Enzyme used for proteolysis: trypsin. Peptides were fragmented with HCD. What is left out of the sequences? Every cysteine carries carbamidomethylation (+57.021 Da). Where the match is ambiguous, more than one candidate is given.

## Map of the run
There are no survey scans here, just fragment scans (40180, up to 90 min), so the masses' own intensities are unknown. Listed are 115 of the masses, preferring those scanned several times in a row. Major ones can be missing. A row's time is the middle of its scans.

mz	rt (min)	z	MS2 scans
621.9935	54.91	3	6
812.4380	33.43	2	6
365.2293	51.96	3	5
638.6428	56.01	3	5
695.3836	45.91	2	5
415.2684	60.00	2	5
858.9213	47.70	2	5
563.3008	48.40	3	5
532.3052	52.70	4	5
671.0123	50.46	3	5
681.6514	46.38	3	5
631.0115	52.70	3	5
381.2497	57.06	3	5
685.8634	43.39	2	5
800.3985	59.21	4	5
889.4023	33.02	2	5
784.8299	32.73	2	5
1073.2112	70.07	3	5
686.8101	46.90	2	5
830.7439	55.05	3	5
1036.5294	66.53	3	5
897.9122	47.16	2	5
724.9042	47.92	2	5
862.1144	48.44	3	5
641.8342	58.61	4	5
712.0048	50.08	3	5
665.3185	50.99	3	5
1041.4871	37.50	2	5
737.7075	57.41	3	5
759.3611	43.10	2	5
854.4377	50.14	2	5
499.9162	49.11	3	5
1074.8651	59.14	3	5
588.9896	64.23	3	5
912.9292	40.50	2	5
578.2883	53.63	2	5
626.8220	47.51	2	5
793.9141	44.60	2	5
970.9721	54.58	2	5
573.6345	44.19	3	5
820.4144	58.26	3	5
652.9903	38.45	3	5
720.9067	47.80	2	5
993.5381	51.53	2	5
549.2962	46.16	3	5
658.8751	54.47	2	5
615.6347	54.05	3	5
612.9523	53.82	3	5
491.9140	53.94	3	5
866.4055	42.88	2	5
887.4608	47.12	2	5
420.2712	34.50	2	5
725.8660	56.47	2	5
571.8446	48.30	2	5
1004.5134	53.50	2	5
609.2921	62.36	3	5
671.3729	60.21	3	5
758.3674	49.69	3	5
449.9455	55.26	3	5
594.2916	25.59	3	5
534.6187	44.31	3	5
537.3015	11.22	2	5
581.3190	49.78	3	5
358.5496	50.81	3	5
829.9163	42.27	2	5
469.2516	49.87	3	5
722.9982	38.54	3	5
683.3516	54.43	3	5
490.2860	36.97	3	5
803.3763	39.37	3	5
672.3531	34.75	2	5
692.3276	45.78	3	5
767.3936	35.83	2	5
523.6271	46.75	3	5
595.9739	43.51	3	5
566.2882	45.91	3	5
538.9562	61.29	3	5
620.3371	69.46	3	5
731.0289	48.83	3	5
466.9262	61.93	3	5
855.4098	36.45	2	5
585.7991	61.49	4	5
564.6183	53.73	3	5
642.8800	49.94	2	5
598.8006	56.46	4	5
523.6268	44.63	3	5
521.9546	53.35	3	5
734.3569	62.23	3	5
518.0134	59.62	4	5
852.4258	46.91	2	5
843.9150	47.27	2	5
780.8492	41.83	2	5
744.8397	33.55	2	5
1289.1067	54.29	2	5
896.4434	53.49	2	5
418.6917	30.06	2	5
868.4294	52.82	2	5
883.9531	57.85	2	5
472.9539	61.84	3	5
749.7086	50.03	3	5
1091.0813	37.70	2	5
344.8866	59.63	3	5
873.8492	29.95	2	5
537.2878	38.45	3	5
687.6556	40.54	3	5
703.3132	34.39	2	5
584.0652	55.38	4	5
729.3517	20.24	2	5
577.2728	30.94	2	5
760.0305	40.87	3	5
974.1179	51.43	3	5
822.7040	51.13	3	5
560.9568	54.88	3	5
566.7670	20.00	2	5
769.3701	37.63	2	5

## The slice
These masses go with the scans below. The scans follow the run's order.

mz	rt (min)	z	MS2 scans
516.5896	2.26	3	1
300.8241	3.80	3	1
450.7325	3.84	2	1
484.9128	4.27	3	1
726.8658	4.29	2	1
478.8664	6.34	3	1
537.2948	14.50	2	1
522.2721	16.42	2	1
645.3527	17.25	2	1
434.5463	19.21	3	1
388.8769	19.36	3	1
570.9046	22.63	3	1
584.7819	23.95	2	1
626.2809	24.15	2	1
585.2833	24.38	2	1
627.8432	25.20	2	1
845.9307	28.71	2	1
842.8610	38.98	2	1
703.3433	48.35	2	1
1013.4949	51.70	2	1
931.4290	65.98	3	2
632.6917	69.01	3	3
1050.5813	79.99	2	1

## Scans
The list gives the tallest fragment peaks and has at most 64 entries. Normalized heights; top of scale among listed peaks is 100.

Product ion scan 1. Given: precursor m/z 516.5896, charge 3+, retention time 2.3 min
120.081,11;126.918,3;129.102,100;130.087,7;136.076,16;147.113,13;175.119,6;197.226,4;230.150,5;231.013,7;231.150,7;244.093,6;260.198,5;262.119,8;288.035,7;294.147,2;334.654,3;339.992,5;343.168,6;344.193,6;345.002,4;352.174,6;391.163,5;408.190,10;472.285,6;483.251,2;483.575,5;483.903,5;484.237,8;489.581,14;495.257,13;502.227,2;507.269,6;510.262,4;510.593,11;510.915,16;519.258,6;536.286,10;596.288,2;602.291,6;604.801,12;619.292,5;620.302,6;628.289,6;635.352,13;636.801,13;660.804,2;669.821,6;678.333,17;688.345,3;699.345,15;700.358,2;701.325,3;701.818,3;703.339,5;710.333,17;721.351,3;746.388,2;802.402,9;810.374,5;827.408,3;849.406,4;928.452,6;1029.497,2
Best hit: KFNETTQYKNM[Oxidation]K
Match confidence: 99%
Matched peaks:
  129.102 y(1)-H2O
  678.333 y(11)-CH4SO++
  710.333 y(11)++
  136.076 imm. Y
  510.915 precursor-NH3+++
  699.345 y(5)
  495.257 precursor-CH4SO+++
  636.801 y(10)++
  147.113 y(1)
  635.352 y(5)-CH4SO
  604.801 y(10)-CH4SO++
  120.081 imm. F
  536.286 y(4)
  408.190 y(3)
  262.119 int(FN)
  130.087 y(1)-NH3
  472.285 y(4)-CH4SO
  344.193 y(3)-CH4SO
  352.174 b(6)-H2O++
  244.093 int(NE)
  628.289 y(10)-NH3++
  620.302 b(5)
  928.452 y(7)
  602.291 b(5)-H2O
  519.258 b(4)
  703.339 b(6)-H2O
  619.292 b(10)-NH3++
  391.163 y(3)-NH3
  810.374 y(6)-NH3
  230.150 y(2)-CH4SO
  849.406 b(7)
  701.818 y(11)-NH3++
  827.408 y(6)
  701.325 b(11)++
  721.351 b(6)
  294.147 y(2)
  1029.497 y(8)
  502.227 b(4)-NH3

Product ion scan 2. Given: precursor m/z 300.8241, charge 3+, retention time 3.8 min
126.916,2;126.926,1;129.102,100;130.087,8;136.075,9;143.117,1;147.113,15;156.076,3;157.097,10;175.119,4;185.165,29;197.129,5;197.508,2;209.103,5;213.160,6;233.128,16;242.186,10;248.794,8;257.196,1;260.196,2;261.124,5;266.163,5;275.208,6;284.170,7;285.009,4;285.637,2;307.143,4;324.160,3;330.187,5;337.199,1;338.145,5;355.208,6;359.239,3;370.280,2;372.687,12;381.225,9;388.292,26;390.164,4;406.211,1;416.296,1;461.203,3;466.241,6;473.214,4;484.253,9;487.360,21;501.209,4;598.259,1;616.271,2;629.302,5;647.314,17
Best hit: GVPYEAHK
Match confidence: 99%
Matched peaks:
  129.102 a(2)
  647.314 y(5)
  233.128 int(PY-CO)
  147.113 y(1)
  372.687 y(6)++
  157.097 b(2)
  136.075 imm. Y
  484.253 y(4)
  248.794 y(6)+++
  130.087 y(1)-NH3
  284.170 y(2)
  466.241 y(4)-H2O
  355.208 y(3)
  266.163 y(2)-H2O
  209.103 int(AH)
  629.302 y(5)-H2O
  197.129 int(VP)
  261.124 int(PY)
  338.145 int(EAH)
  390.164 int(PYE)
  501.209 int(YEAH)
  324.160 y(5)++
  461.203 int(PYEA)
  337.199 y(3)-H2O
  598.259 int(PYEAH)

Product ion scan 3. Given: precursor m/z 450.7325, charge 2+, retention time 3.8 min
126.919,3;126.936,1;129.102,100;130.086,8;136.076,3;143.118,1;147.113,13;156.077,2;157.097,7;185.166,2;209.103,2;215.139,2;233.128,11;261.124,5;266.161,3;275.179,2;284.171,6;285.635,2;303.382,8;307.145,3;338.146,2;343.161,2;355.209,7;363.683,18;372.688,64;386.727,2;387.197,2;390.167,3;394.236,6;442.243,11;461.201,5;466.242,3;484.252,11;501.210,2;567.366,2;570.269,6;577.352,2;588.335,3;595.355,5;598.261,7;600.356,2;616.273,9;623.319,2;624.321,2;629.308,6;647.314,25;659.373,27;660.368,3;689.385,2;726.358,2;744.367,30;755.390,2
The same neutral mass as scan 2, in a different charge state and at about the same time. The peaks in common include that scan's b(2), y(1), y(2), y(3), y(4), y(5) and y(6)++.
Best hit: GVPYEAHK
Match confidence: 99%
Matched peaks:
  129.102 a(2)
  372.688 y(6)++
  744.367 y(6)
  647.314 y(5)
  363.683 y(6)-H2O++
  147.113 y(1)
  484.252 y(4)
  233.128 int(PY-CO)
  130.086 y(1)-NH3
  598.261 int(PYEAH)
  157.097 b(2)
  355.209 y(3)
  284.171 y(2)
  629.308 y(5)-H2O
  261.124 int(PY)
  461.201 int(PYEA)
  466.242 y(4)-H2O
  136.076 imm. Y
  390.167 int(PYE)
  266.161 y(2)-H2O
  338.146 int(EAH)
  209.103 int(AH)
  501.210 int(YEAH)
  726.358 y(6)-H2O

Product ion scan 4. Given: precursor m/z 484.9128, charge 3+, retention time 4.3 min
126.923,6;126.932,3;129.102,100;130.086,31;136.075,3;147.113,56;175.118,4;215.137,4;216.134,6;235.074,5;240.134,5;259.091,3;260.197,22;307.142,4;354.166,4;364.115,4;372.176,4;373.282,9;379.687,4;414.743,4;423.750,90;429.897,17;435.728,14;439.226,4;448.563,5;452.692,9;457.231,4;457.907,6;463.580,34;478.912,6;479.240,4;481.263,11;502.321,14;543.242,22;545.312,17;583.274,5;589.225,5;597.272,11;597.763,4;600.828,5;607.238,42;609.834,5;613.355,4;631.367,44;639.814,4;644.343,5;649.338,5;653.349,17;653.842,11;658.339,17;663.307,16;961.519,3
Best hit: M[Oxidation]SEKDSKEEILK
Match confidence: 99%
Matched peaks:
  129.102 y(1)-H2O
  423.750 y(7)++
  147.113 y(1)
  631.367 y(5)
  607.238 b(5)
  463.580 precursor-CH4SO+++
  130.086 y(1)-NH3
  260.197 y(2)
  543.242 b(5)-CH4SO
  545.312 y(9)++
  653.349 y(11)++
  502.321 y(4)
  481.263 y(8)++
  597.272 b(10)++
  373.282 y(3)
  216.134 int(SK)
  478.912 precursor-H2O+++
  235.074 b(2)
  609.834 y(10)++
  589.225 b(5)-H2O
  600.828 y(10)-H2O++
  644.343 y(11)-H2O++
  414.743 y(7)-H2O++
  372.176 int(EEI)
  364.115 b(3)
  479.240 precursor-NH3+++
  613.355 y(5)-H2O
  354.166 int(EEI-H2O)
  961.519 y(8)
  259.091 int(EE)

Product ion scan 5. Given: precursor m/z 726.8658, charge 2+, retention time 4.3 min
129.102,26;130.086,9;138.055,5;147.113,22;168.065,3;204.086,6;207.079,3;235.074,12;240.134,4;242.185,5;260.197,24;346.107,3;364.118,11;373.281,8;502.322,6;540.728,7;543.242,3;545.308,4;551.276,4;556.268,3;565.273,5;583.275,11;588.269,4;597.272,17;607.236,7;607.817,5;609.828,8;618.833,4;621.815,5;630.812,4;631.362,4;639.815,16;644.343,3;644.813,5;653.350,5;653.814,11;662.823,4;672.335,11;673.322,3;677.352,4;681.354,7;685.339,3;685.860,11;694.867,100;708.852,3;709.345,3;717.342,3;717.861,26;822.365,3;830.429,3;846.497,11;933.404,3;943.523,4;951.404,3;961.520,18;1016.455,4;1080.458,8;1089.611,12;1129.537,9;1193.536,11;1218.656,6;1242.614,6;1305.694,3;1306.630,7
Same neutral mass as scan 4, in a different charge state and at about the same time. Recurring here: that scan's y(2), y(3), y(4), y(5), y(8), y(9)++, y(10)++ and y(11)++.
Best hit: M[Oxidation]SEKDSKEEILK
Match confidence: 99%
Matched peaks:
  694.867 precursor-CH4SO++
  129.102 y(1)-H2O
  717.861 precursor-H2O++
  260.197 y(2)
  147.113 y(1)
  961.520 y(8)
  597.272 b(10)++
  235.074 b(2)
  1089.611 y(9)
  846.497 y(7)
  653.814 b(11)++
  1193.536 b(10)
  364.118 b(3)
  130.086 y(1)-NH3
  1129.537 b(10)-CH4SO
  373.281 y(3)
  1080.458 b(9)
  609.828 y(10)++
  1306.630 b(11)
  607.236 b(5)
  540.728 b(9)++
  502.322 y(4)
  1242.614 b(11)-CH4SO
  1218.656 y(10)
  653.350 y(11)++
  644.813 b(11)-H2O++
  242.185 y(2)-H2O
  1016.455 b(9)-CH4SO
  545.308 y(9)++
  943.523 y(8)-H2O
  631.362 y(5)
  588.269 b(10)-H2O++
  207.079 a(2)
  822.365 b(7)
  543.242 b(5)-CH4SO
  644.343 y(11)-H2O++
  933.404 b(8)-H2O
  1305.694 y(11)
  951.404 b(8)
  346.107 b(3)-H2O

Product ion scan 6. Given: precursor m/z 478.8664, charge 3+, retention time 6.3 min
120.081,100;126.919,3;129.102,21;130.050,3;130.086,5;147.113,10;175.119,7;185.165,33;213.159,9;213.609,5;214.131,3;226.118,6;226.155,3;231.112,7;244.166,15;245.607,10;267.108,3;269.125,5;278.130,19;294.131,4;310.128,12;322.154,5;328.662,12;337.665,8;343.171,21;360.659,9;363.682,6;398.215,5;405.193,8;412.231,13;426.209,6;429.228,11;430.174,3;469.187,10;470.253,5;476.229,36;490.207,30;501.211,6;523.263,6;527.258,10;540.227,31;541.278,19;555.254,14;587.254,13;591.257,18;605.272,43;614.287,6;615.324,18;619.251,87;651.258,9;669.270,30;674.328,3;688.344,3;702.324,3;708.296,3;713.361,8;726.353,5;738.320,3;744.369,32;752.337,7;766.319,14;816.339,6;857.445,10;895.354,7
Best hit: RGEM[Oxidation]EFEAM[Dioxidation]MR
Match confidence: 45%
Also possible: RGEM[Oxidation]EFEAMM[Dioxidation]R [40%]
The doubt is over which residue is modified.
Matched peaks, assuming the first:
  120.081 imm. F
  619.251 b(5)
  540.227 y(4)
  669.270 y(5)
  490.207 b(4)
  343.171 b(3)
  591.257 a(5)
  555.254 b(5)-CH4SO
  766.319 b(6)
  310.128 b(5)++
  245.607 b(4)++
  469.187 y(3)
  651.258 y(5)-H2O
  895.354 b(7)
  175.119 y(1)
  816.339 y(6)
  426.209 b(4)-CH4SO
  214.131 b(2)
  738.320 a(6)
  702.324 b(6)-CH4SO

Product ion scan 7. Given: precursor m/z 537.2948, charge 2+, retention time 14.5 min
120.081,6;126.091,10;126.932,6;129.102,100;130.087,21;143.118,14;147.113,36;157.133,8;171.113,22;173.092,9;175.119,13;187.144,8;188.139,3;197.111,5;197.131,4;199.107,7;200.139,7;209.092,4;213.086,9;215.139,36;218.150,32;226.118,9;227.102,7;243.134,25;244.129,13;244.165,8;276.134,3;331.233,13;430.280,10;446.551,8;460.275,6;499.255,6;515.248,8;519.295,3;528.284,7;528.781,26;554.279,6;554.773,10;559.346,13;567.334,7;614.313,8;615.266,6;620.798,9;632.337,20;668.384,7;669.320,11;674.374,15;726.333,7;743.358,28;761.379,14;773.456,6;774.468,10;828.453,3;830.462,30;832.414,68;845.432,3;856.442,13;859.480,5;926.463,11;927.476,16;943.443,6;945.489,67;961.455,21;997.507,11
Best hit: KDGVDVEIAK
Match confidence: 99%
Matched peaks:
  129.102 y(1)-H2O
  945.489 y(9)
  147.113 y(1)
  218.150 y(2)
  830.462 y(8)
  743.358 b(7)
  528.781 precursor-NH3++
  130.087 y(1)-NH3
  927.476 b(9)
  674.374 y(6)
  559.346 y(5)
  244.129 b(2)
  331.233 y(3)
  856.442 b(8)
  226.118 b(2)-H2O
  614.313 b(6)
  515.248 b(5)
  200.139 y(2)-H2O
  726.333 b(7)-NH3
  528.284 precursor-H2O++
  227.102 b(2)-NH3
  460.275 y(4)

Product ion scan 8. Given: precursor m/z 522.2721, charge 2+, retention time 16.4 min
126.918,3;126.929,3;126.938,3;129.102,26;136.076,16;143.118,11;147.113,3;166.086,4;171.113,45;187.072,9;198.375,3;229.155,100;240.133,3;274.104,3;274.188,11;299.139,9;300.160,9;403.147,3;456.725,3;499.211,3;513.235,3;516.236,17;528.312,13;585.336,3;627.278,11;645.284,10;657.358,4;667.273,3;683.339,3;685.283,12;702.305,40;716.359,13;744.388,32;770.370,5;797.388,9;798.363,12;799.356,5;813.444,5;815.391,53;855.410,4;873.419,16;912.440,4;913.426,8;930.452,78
Best hit: IGESEKGNPL
Match confidence: 99%
Matched peaks:
  229.155 y(2)
  930.452 y(9)
  815.391 b(8)
  171.113 b(2)
  744.388 y(7)
  516.236 b(5)
  873.419 y(8)
  528.312 y(5)
  798.363 b(8)-NH3
  143.118 a(2)
  300.160 b(3)
  797.388 b(8)-H2O
  187.072 int(GE)
  913.426 y(9)-NH3
  657.358 y(6)
  855.410 y(8)-H2O
  912.440 b(9)
  274.104 int(GES)
  683.339 b(7)-H2O
  456.725 b(9)++
  403.147 int(GESE)

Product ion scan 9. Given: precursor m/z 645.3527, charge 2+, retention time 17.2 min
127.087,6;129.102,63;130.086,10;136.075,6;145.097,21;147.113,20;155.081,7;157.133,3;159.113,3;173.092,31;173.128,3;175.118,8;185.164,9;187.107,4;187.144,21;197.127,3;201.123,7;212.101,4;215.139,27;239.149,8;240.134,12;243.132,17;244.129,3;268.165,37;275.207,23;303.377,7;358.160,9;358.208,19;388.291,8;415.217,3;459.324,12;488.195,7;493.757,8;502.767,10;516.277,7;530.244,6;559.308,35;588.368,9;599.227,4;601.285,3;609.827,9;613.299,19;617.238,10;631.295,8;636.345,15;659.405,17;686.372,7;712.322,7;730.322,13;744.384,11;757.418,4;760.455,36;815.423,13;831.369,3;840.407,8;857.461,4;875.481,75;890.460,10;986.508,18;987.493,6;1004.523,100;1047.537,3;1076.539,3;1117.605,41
Best hit: ATIEDTAEAIKK
Match confidence: 99%
Matched peaks:
  1004.523 y(9)
  875.481 y(8)
  129.102 y(1)-H2O
  1117.605 y(10)
  268.165 b(3)-H2O
  760.455 y(7)
  559.308 y(10)++
  173.092 b(2)
  215.139 int(TI)
  275.207 y(2)
  145.097 a(2)
  187.144 int(TI-CO)
  147.113 y(1)
  986.508 y(9)-H2O
  659.405 y(6)
  243.132 int(IE)
  636.345 precursor-H2O++
  459.324 y(4)
  502.767 y(9)++
  130.086 y(1)-NH3
  358.160 int(IED)
  588.368 y(5)
  609.827 y(11)++
  493.757 y(9)-H2O++
  631.295 b(6)
  388.291 y(3)
  155.081 b(2)-H2O
  987.493 y(9)-NH3
  530.244 b(5)
  857.461 y(8)-H2O
  415.217 b(4)
  831.369 b(8)
  197.127 int(TI-H2O)

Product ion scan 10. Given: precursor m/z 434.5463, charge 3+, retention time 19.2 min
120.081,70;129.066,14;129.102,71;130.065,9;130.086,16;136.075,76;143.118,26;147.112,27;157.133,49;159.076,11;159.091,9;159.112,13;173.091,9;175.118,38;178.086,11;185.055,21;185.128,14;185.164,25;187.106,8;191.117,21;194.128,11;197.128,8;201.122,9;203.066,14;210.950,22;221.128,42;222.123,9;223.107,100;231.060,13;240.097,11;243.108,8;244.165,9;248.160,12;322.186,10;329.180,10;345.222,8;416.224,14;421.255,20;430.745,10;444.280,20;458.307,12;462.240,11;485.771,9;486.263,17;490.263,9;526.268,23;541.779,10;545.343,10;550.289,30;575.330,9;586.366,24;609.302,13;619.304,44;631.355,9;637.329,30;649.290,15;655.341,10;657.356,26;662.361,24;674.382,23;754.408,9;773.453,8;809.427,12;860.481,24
Best hit: SYGANFSWNKK
Match confidence: 99%
Matched peaks:
  223.107 a(2)
  136.075 imm. Y
  129.102 y(1)-H2O
  120.081 imm. F
  147.112 y(1)
  662.361 y(5)
  526.268 y(9)++
  130.086 y(1)-NH3
  809.427 y(6)
  462.240 y(7)++
  575.330 y(4)
  159.091 imm. W
  243.108 int(GAN)

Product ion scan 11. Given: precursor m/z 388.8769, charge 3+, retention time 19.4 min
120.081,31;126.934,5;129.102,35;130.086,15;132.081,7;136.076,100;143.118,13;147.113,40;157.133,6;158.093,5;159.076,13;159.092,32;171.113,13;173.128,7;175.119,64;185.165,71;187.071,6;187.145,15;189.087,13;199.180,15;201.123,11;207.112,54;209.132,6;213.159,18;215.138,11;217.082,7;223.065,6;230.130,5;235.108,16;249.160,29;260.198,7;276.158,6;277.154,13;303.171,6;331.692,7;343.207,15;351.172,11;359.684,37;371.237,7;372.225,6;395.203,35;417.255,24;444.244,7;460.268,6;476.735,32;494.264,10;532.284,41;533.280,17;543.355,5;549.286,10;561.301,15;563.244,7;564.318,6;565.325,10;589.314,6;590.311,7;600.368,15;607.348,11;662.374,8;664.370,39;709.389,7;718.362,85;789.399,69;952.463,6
Best hit: VLYAWDNKR
Match confidence: 99%
Matched peaks:
  136.076 imm. Y
  718.362 y(5)
  185.165 a(2)
  789.399 y(6)
  175.119 y(1)
  207.112 int(YA-CO)
  532.284 y(4)
  359.684 y(5)++
  395.203 y(6)++
  476.735 y(7)++
  159.092 imm. W
  249.160 int(LY-CO)
  417.255 y(3)
  213.159 b(2)
  533.280 y(8)++
  235.108 int(YA)
  277.154 int(LY)
  351.172 y(5)-NH3++
  209.132 y(3)++
  952.463 y(7)
  158.093 y(1)-NH3

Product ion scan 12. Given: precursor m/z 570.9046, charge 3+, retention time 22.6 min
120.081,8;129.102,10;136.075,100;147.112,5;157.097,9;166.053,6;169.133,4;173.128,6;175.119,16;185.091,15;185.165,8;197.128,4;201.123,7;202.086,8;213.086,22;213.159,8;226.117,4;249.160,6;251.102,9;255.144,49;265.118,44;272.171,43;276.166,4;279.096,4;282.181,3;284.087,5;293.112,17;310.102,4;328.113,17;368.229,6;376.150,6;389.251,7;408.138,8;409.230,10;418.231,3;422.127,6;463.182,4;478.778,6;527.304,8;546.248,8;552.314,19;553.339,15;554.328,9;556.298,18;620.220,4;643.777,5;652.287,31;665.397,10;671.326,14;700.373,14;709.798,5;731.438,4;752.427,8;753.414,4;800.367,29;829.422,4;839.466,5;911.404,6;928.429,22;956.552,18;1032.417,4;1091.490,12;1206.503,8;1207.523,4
Best hit: YEDPDYQEDFHPR
Match confidence: 99%
Matched peaks:
  136.075 imm. Y
  255.144 y(2)-NH3
  265.118 a(2)
  272.171 y(2)
  652.287 y(10)++
  800.367 y(6)
  928.429 y(7)
  213.086 int(DP)
  556.298 y(4)
  328.113 int(DPD)
  293.112 b(2)
  175.119 y(1)
  185.091 int(DP-CO)
  671.326 y(5)
  1091.490 y(8)
  409.230 y(3)
  251.102 int(DY-CO)
  120.081 imm. F
  546.248 y(8)++
  1206.503 y(9)
  408.138 b(3)
  911.404 y(7)-NH3
  376.150 int(PDY)
  643.777 y(10)-NH3++
  709.798 y(11)++
  279.096 int(DY)
  620.220 b(5)

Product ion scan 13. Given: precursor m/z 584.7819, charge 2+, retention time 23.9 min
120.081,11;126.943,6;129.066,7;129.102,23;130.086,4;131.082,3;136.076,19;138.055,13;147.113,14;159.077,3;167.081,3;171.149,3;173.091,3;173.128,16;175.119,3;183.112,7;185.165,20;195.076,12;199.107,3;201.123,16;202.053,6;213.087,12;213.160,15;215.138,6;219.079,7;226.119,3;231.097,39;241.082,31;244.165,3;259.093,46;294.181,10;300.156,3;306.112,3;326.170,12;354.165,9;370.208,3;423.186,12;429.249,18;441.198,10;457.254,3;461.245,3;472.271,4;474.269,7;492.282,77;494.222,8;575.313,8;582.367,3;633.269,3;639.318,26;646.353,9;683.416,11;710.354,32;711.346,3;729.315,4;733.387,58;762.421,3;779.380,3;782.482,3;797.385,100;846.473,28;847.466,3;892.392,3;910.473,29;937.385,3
Best hit: EEISAM[Oxidation]PTFK
Match confidence: 99%
Matched peaks:
  797.385 y(7)
  492.282 y(4)
  733.387 y(7)-CH4SO
  259.093 b(2)
  231.097 a(2)
  710.354 y(6)
  241.082 b(2)-H2O
  910.473 y(8)
  846.473 y(8)-CH4SO
  639.318 y(5)
  129.102 y(1)-H2O
  201.123 int(IS)
  173.128 int(IS-CO)
  147.113 y(1)
  120.081 imm. F
  294.181 y(2)
  441.198 b(4)-H2O
  646.353 y(6)-CH4SO
  354.165 b(3)-H2O
  183.112 int(IS-H2O)
  219.079 int(AM[Oxidation])
  474.269 y(4)-H2O
  130.086 y(1)-NH3
  779.380 y(7)-H2O
  159.077 int(SA)
  131.082 int(SA-CO)
  199.107 int(PT)
  306.112 int(SAM[Oxidation])

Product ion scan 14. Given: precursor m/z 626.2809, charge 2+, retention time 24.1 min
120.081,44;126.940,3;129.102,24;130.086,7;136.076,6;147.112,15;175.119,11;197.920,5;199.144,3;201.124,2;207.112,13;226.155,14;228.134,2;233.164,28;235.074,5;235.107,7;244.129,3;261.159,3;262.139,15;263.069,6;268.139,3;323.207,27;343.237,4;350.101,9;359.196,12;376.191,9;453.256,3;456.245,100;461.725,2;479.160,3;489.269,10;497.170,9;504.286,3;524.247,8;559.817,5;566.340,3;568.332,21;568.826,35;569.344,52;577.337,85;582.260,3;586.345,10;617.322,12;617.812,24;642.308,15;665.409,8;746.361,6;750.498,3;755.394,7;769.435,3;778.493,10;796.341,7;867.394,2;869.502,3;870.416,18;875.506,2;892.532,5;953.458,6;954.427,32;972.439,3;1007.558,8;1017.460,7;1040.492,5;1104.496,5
Best hit: FSM[Oxidation]DLGEPPKD
Match confidence: 99%
Matched peaks:
  456.245 y(4)
  120.081 imm. F
  323.207 int(PPK)
  870.416 y(8)
  262.139 y(2)
  642.308 y(6)
  207.112 a(2)
  359.196 y(3)
  497.170 b(4)
  350.101 int(SM[Oxidation]D)
  235.107 b(2)
  1017.460 y(9)
  755.394 y(7)
  953.458 y(9)-CH4SO
  1104.496 y(10)
  1040.492 y(10)-CH4SO
  479.160 b(4)-H2O
  244.129 y(2)-H2O

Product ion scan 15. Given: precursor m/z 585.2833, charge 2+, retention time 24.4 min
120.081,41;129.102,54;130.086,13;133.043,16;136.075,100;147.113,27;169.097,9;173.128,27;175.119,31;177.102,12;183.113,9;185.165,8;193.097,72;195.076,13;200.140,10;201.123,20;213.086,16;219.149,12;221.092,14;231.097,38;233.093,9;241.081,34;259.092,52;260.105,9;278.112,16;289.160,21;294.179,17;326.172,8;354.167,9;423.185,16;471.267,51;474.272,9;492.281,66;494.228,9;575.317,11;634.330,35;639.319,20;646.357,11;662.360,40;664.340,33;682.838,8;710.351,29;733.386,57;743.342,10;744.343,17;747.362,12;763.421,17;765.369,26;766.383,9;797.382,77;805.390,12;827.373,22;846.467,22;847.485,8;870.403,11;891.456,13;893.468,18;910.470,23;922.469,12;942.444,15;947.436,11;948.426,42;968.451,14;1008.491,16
Best hit: EEISAM[Oxidation]PTFK at M+1
Match confidence: 99%
Matched peaks:
  797.382 y(7)
  492.281 y(4)
  733.386 y(7)-CH4SO
  129.102 y(1)-H2O
  259.092 b(2)
  120.081 imm. F
  231.097 a(2)
  241.081 b(2)-H2O
  710.351 y(6)
  147.113 y(1)
  910.470 y(8)
  846.467 y(8)-CH4SO
  639.319 y(5)
  294.179 y(2)
  130.086 y(1)-NH3
  646.357 y(6)-CH4SO
  575.317 y(5)-CH4SO
  354.167 b(3)-H2O
  474.272 y(4)-H2O

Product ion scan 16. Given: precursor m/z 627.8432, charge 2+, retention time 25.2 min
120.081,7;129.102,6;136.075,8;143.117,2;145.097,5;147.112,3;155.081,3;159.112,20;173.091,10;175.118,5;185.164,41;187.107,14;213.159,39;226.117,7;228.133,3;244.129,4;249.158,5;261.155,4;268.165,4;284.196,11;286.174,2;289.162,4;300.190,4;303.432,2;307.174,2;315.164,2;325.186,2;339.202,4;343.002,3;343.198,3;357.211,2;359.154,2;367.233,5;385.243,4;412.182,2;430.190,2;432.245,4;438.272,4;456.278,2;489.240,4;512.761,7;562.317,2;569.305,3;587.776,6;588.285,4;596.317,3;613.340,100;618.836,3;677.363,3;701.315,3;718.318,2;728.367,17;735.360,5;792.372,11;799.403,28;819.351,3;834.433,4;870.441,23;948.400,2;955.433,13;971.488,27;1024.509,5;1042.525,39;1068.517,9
Best hit: VLATAADPNLGGR
Match confidence: 99%
Matched peaks:
  613.340 y(6)
  185.164 a(2)
  1042.525 y(11)
  213.159 b(2)
  799.403 y(8)
  971.488 y(10)
  870.441 y(9)
  728.367 y(7)
  284.196 b(3)
  173.091 int(AT)
  512.761 y(11)-H2O++
  226.117 int(ATA-H2O)
  367.233 b(4)-H2O
  1024.509 y(11)-H2O
  175.118 y(1)
  145.097 int(AT-CO)
  438.272 b(5)-H2O
  289.162 y(3)
  244.129 int(ATA)
  385.243 b(4)
  268.165 int(LAT-H2O)
  155.081 int(AT-H2O)
  596.317 y(6)-NH3
  228.133 int(NL)
  618.836 precursor-H2O++
  569.305 y(12)-H2O++
  359.154 int(TAAD)
  286.174 int(LAT)
  315.164 int(ATAA)
  307.174 y(6)++
  325.186 int(PNL)
  357.211 int(LATA)
  456.278 b(5)

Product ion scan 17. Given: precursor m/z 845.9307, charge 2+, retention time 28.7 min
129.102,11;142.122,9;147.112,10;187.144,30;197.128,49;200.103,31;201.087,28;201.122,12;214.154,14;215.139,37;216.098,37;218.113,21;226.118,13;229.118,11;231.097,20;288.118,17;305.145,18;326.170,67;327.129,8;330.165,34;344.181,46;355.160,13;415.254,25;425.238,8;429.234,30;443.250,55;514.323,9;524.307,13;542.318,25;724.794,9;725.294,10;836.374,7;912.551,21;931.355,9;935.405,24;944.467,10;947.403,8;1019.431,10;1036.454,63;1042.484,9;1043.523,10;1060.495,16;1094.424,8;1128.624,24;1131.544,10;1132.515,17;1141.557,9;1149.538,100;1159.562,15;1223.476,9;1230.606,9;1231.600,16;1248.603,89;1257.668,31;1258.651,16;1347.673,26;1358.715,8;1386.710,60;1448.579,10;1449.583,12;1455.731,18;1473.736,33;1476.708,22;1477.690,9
Best hit: ITEVVITRTDEESQA
Match confidence: 99%
Matched peaks:
  1149.538 y(10)
  1248.603 y(11)
  326.170 b(3)-H2O
  1036.454 y(9)
  1386.710 b(12)
  443.250 b(4)
  197.128 b(2)-H2O
  344.181 b(3)
  215.139 b(2)
  216.098 int(SQ)
  330.165 int(TEV)
  1473.736 b(13)
  1257.668 b(11)
  200.103 y(2)-H2O
  187.144 a(2)
  429.234 int(TEVV)
  201.087 y(2)-NH3
  1347.673 y(12)
  542.318 b(5)
  415.254 a(4)
  1128.624 b(10)
  935.405 y(8)
  1476.708 y(13)
  912.551 b(8)
  218.113 y(2)
  231.097 int(TE)
  305.145 y(3)
  1455.731 b(13)-H2O
  1132.515 y(10)-NH3
  288.118 y(3)-NH3
  524.307 b(5)-H2O
  201.122 int(EV-CO)
  229.118 int(EV)
  1019.431 y(9)-NH3
  514.323 a(5)
  1358.715 a(12)
  425.238 b(4)-H2O

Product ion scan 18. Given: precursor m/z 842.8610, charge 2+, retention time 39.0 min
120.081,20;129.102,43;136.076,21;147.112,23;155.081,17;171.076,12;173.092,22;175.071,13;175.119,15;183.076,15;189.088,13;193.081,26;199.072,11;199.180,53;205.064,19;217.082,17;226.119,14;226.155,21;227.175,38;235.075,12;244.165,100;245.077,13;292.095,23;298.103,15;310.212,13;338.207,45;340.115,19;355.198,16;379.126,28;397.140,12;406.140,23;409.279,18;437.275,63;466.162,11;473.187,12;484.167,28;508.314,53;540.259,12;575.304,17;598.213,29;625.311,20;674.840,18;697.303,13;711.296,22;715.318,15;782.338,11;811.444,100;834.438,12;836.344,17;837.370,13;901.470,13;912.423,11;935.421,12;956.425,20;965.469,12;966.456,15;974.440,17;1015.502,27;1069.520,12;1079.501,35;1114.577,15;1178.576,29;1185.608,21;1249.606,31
Best hit: LLEDDESTALNSGM[Oxidation]SS
Match confidence: 99%
Matched peaks:
  199.180 a(2)
  338.207 b(3)-H2O
  227.175 b(2)
  598.213 y(6)
  379.126 y(4)-H2O
  484.167 y(5)
  193.081 y(2)
  406.140 int(NSGM[Oxidation])
  292.095 int(SGM[Oxidation])
  711.296 y(7)
  956.425 b(9)-H2O
  340.115 y(3)
  974.440 b(9)
  715.318 b(6)
  175.071 y(2)-H2O
  697.303 b(6)-H2O
  473.187 int(LEDD)
  1069.520 b(10)-H2O
  397.140 y(4)
  466.162 y(5)-H2O
  782.338 y(8)

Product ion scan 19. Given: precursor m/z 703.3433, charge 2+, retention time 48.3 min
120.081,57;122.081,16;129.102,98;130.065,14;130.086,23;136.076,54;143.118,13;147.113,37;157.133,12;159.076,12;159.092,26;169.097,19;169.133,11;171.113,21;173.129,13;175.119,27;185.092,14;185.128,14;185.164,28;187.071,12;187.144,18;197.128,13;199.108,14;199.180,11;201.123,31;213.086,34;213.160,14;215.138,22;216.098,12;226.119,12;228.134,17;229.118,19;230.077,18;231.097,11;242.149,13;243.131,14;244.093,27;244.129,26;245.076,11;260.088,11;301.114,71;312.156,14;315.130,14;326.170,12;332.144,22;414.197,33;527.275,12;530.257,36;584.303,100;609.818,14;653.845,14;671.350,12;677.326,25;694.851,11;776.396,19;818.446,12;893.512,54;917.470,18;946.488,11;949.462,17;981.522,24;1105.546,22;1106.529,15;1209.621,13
Best hit: WDGTGIVFPDGNK
Match confidence: 90%
Matched peaks:
  129.102 y(1)-H2O
  120.081 imm. F
  147.113 y(1)
  530.257 y(5)
  244.129 y(2)-NH3
  159.092 imm. W
  677.326 y(6)
  130.086 y(1)-NH3
  776.396 y(7)

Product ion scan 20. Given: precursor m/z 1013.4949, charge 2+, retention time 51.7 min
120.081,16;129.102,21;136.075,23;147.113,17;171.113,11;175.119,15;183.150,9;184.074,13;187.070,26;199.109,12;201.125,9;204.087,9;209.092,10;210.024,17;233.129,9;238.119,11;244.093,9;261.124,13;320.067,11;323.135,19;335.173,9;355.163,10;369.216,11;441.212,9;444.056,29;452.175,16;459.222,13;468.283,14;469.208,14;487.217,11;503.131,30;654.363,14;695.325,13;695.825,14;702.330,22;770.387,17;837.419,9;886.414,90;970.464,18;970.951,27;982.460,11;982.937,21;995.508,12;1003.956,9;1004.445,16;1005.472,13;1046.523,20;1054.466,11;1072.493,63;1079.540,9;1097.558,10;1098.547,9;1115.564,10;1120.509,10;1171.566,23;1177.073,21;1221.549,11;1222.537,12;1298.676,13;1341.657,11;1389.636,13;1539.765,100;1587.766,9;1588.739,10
Best hit: GGGESVPTGLVWPSPEAEEK
Match confidence: 90%
Matched peaks:
  1539.765 y(14)
  886.414 y(8)
  1072.493 y(9)
  1171.566 y(10)
  702.330 y(6)
  129.102 y(1)-H2O
  147.113 y(1)
  770.387 y(14)++
  654.363 int(PTGLVW)
  468.283 int(PTGLV)
  469.208 b(6)-H2O
  459.222 a(6)
  1341.657 y(12)
  487.217 b(6)
  369.216 int(PTGL)
  244.093 int(GGE)

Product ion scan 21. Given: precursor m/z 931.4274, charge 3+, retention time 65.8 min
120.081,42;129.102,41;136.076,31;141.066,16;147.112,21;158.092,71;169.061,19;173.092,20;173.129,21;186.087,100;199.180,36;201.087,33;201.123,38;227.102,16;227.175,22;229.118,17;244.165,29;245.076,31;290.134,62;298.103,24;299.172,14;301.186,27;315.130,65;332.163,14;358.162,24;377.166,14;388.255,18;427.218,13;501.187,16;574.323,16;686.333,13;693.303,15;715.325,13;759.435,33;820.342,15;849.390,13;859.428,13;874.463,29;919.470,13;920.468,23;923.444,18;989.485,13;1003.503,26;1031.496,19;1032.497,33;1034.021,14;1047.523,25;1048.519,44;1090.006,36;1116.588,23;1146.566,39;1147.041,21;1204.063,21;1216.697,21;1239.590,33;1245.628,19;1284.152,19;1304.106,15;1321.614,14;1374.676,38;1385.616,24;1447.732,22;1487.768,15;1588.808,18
Best hit: NAEADLDSMQETIEELEDGKADLQK
Match confidence: 99%
Matched peaks:
  186.087 b(2)
  158.092 a(2)
  315.130 b(3)
  129.102 y(1)-H2O
  1374.676 y(12)
  201.123 int(DL-CO)
  1090.006 y(19)++
  759.435 y(7)
  201.087 int(AE)
  1032.497 y(18)++
  1239.590 y(22)++
  245.076 int(ED)
  874.463 y(8)
  1003.503 y(9)
  298.103 b(3)-NH3
  358.162 int(LED)
  1116.588 y(10)
  147.112 y(1)
  1204.063 y(21)++
  173.092 int(AE-CO)
  1245.628 y(11)
  169.061 b(2)-NH3
  1588.808 y(14)
  388.255 y(3)
  229.118 int(DL)
  574.323 y(5)
  501.187 b(5)
  1487.768 y(13)
  1304.106 y(23)++
  859.428 y(15)++

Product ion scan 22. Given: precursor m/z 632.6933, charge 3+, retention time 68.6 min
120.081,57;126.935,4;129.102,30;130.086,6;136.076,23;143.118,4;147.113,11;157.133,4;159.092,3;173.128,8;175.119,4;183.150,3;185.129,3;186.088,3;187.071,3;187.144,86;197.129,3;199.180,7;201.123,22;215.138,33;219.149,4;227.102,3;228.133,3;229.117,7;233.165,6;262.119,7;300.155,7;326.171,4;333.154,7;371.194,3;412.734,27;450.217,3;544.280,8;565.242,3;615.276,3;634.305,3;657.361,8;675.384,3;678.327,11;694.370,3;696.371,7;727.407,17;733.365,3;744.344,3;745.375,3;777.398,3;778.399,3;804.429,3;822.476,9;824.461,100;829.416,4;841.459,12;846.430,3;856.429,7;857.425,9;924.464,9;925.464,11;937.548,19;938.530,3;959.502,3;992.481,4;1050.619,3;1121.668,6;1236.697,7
Best hit: TLFNALDAILPPERPTK
Match confidence: 99%
Matched peaks:
  824.461 y(7)
  187.144 a(2)
  120.081 imm. F
  215.138 b(2)
  129.102 y(1)-H2O
  412.734 y(7)++
  201.123 int(LD-CO)
  937.548 y(8)
  727.407 y(6)
  841.459 y(15)++
  147.113 y(1)
  262.119 int(FN)
  333.154 int(FNA)
  300.155 int(ALD)
  229.117 int(LD)
  1236.697 y(11)
  1121.668 y(10)
  130.086 y(1)-NH3
  157.133 int(AL-CO)
  829.416 b(8)-NH3
  846.430 b(8)
  197.129 b(2)-H2O
  1050.619 y(9)
  185.129 int(AL)
  227.102 int(PE)
  186.088 int(NA)
  959.502 b(9)
  187.071 int(DA)
  371.194 int(ALDA)
  675.384 y(12)++

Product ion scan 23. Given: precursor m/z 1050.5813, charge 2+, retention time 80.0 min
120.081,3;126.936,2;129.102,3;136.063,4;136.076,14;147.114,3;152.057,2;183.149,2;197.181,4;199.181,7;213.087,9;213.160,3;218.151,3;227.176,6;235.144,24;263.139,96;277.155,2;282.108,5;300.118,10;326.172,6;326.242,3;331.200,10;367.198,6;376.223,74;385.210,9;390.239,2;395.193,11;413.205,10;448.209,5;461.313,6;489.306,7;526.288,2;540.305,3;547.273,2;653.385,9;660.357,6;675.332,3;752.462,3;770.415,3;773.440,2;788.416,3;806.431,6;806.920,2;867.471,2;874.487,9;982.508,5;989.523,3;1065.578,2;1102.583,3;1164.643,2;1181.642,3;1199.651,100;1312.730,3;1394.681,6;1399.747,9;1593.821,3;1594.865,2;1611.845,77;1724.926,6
Best hit: YVILPDSIPLDTLLVDDAK
Match confidence: 99%
Matched peaks:
  1199.651 y(11)
  263.139 b(2)
  1611.845 y(15)
  376.223 b(3)
  235.144 a(2)
  136.076 imm. Y
  413.205 int(LPDS)
  300.118 int(PDS)
  1399.747 y(13)
  213.087 int(PD)
  874.487 y(8)
  653.385 int(PLDTLL)
  199.181 int(IL-CO)
  489.306 b(4)
  660.357 y(6)
  461.313 a(4)
  227.176 int(IL)
  326.172 int(LPD)
  806.431 y(15)++
  1724.926 y(16)
  282.108 int(PDS-H2O)
  448.209 y(4)
  1312.730 y(12)
  989.523 y(9)
  788.416 b(7)
  1593.821 y(15)-H2O
  213.160 int(VI)
  147.114 y(1)
  770.415 b(7)-H2O
  326.242 int(VIL)
  1181.642 y(11)-H2O
  129.102 y(1)-H2O
  218.151 y(2)
  1102.583 y(10)
  540.305 int(PLDTL)
  773.440 y(7)
  547.273 y(5)

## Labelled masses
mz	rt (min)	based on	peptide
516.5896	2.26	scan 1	KFNETTQYKNM[Oxidation]K
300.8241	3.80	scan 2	GVPYEAHK
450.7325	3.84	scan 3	GVPYEAHK
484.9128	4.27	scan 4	M[Oxidation]SEKDSKEEILK
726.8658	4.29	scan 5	M[Oxidation]SEKDSKEEILK
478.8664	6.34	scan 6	RGEM[Oxidation]EFEAM[Dioxidation]MR (site uncertain)
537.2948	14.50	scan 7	KDGVDVEIAK
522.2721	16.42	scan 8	IGESEKGNPL
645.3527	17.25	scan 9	ATIEDTAEAIKK
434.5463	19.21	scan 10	SYGANFSWNKK
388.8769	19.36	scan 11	VLYAWDNKR
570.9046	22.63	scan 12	YEDPDYQEDFHPR
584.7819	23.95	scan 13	EEISAM[Oxidation]PTFK
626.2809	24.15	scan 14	FSM[Oxidation]DLGEPPKD
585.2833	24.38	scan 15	EEISAM[Oxidation]PTFK at M+1
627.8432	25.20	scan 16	VLATAADPNLGGR
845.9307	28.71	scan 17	ITEVVITRTDEESQA
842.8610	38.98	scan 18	LLEDDESTALNSGM[Oxidation]SS
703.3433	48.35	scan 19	WDGTGIVFPDGNK
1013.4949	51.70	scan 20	GGGESVPTGLVWPSPEAEEK
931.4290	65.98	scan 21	NAEADLDSMQETIEELEDGKADLQK
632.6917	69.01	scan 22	TLFNALDAILPPERPTK
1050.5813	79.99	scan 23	YVILPDSIPLDTLLVDDAK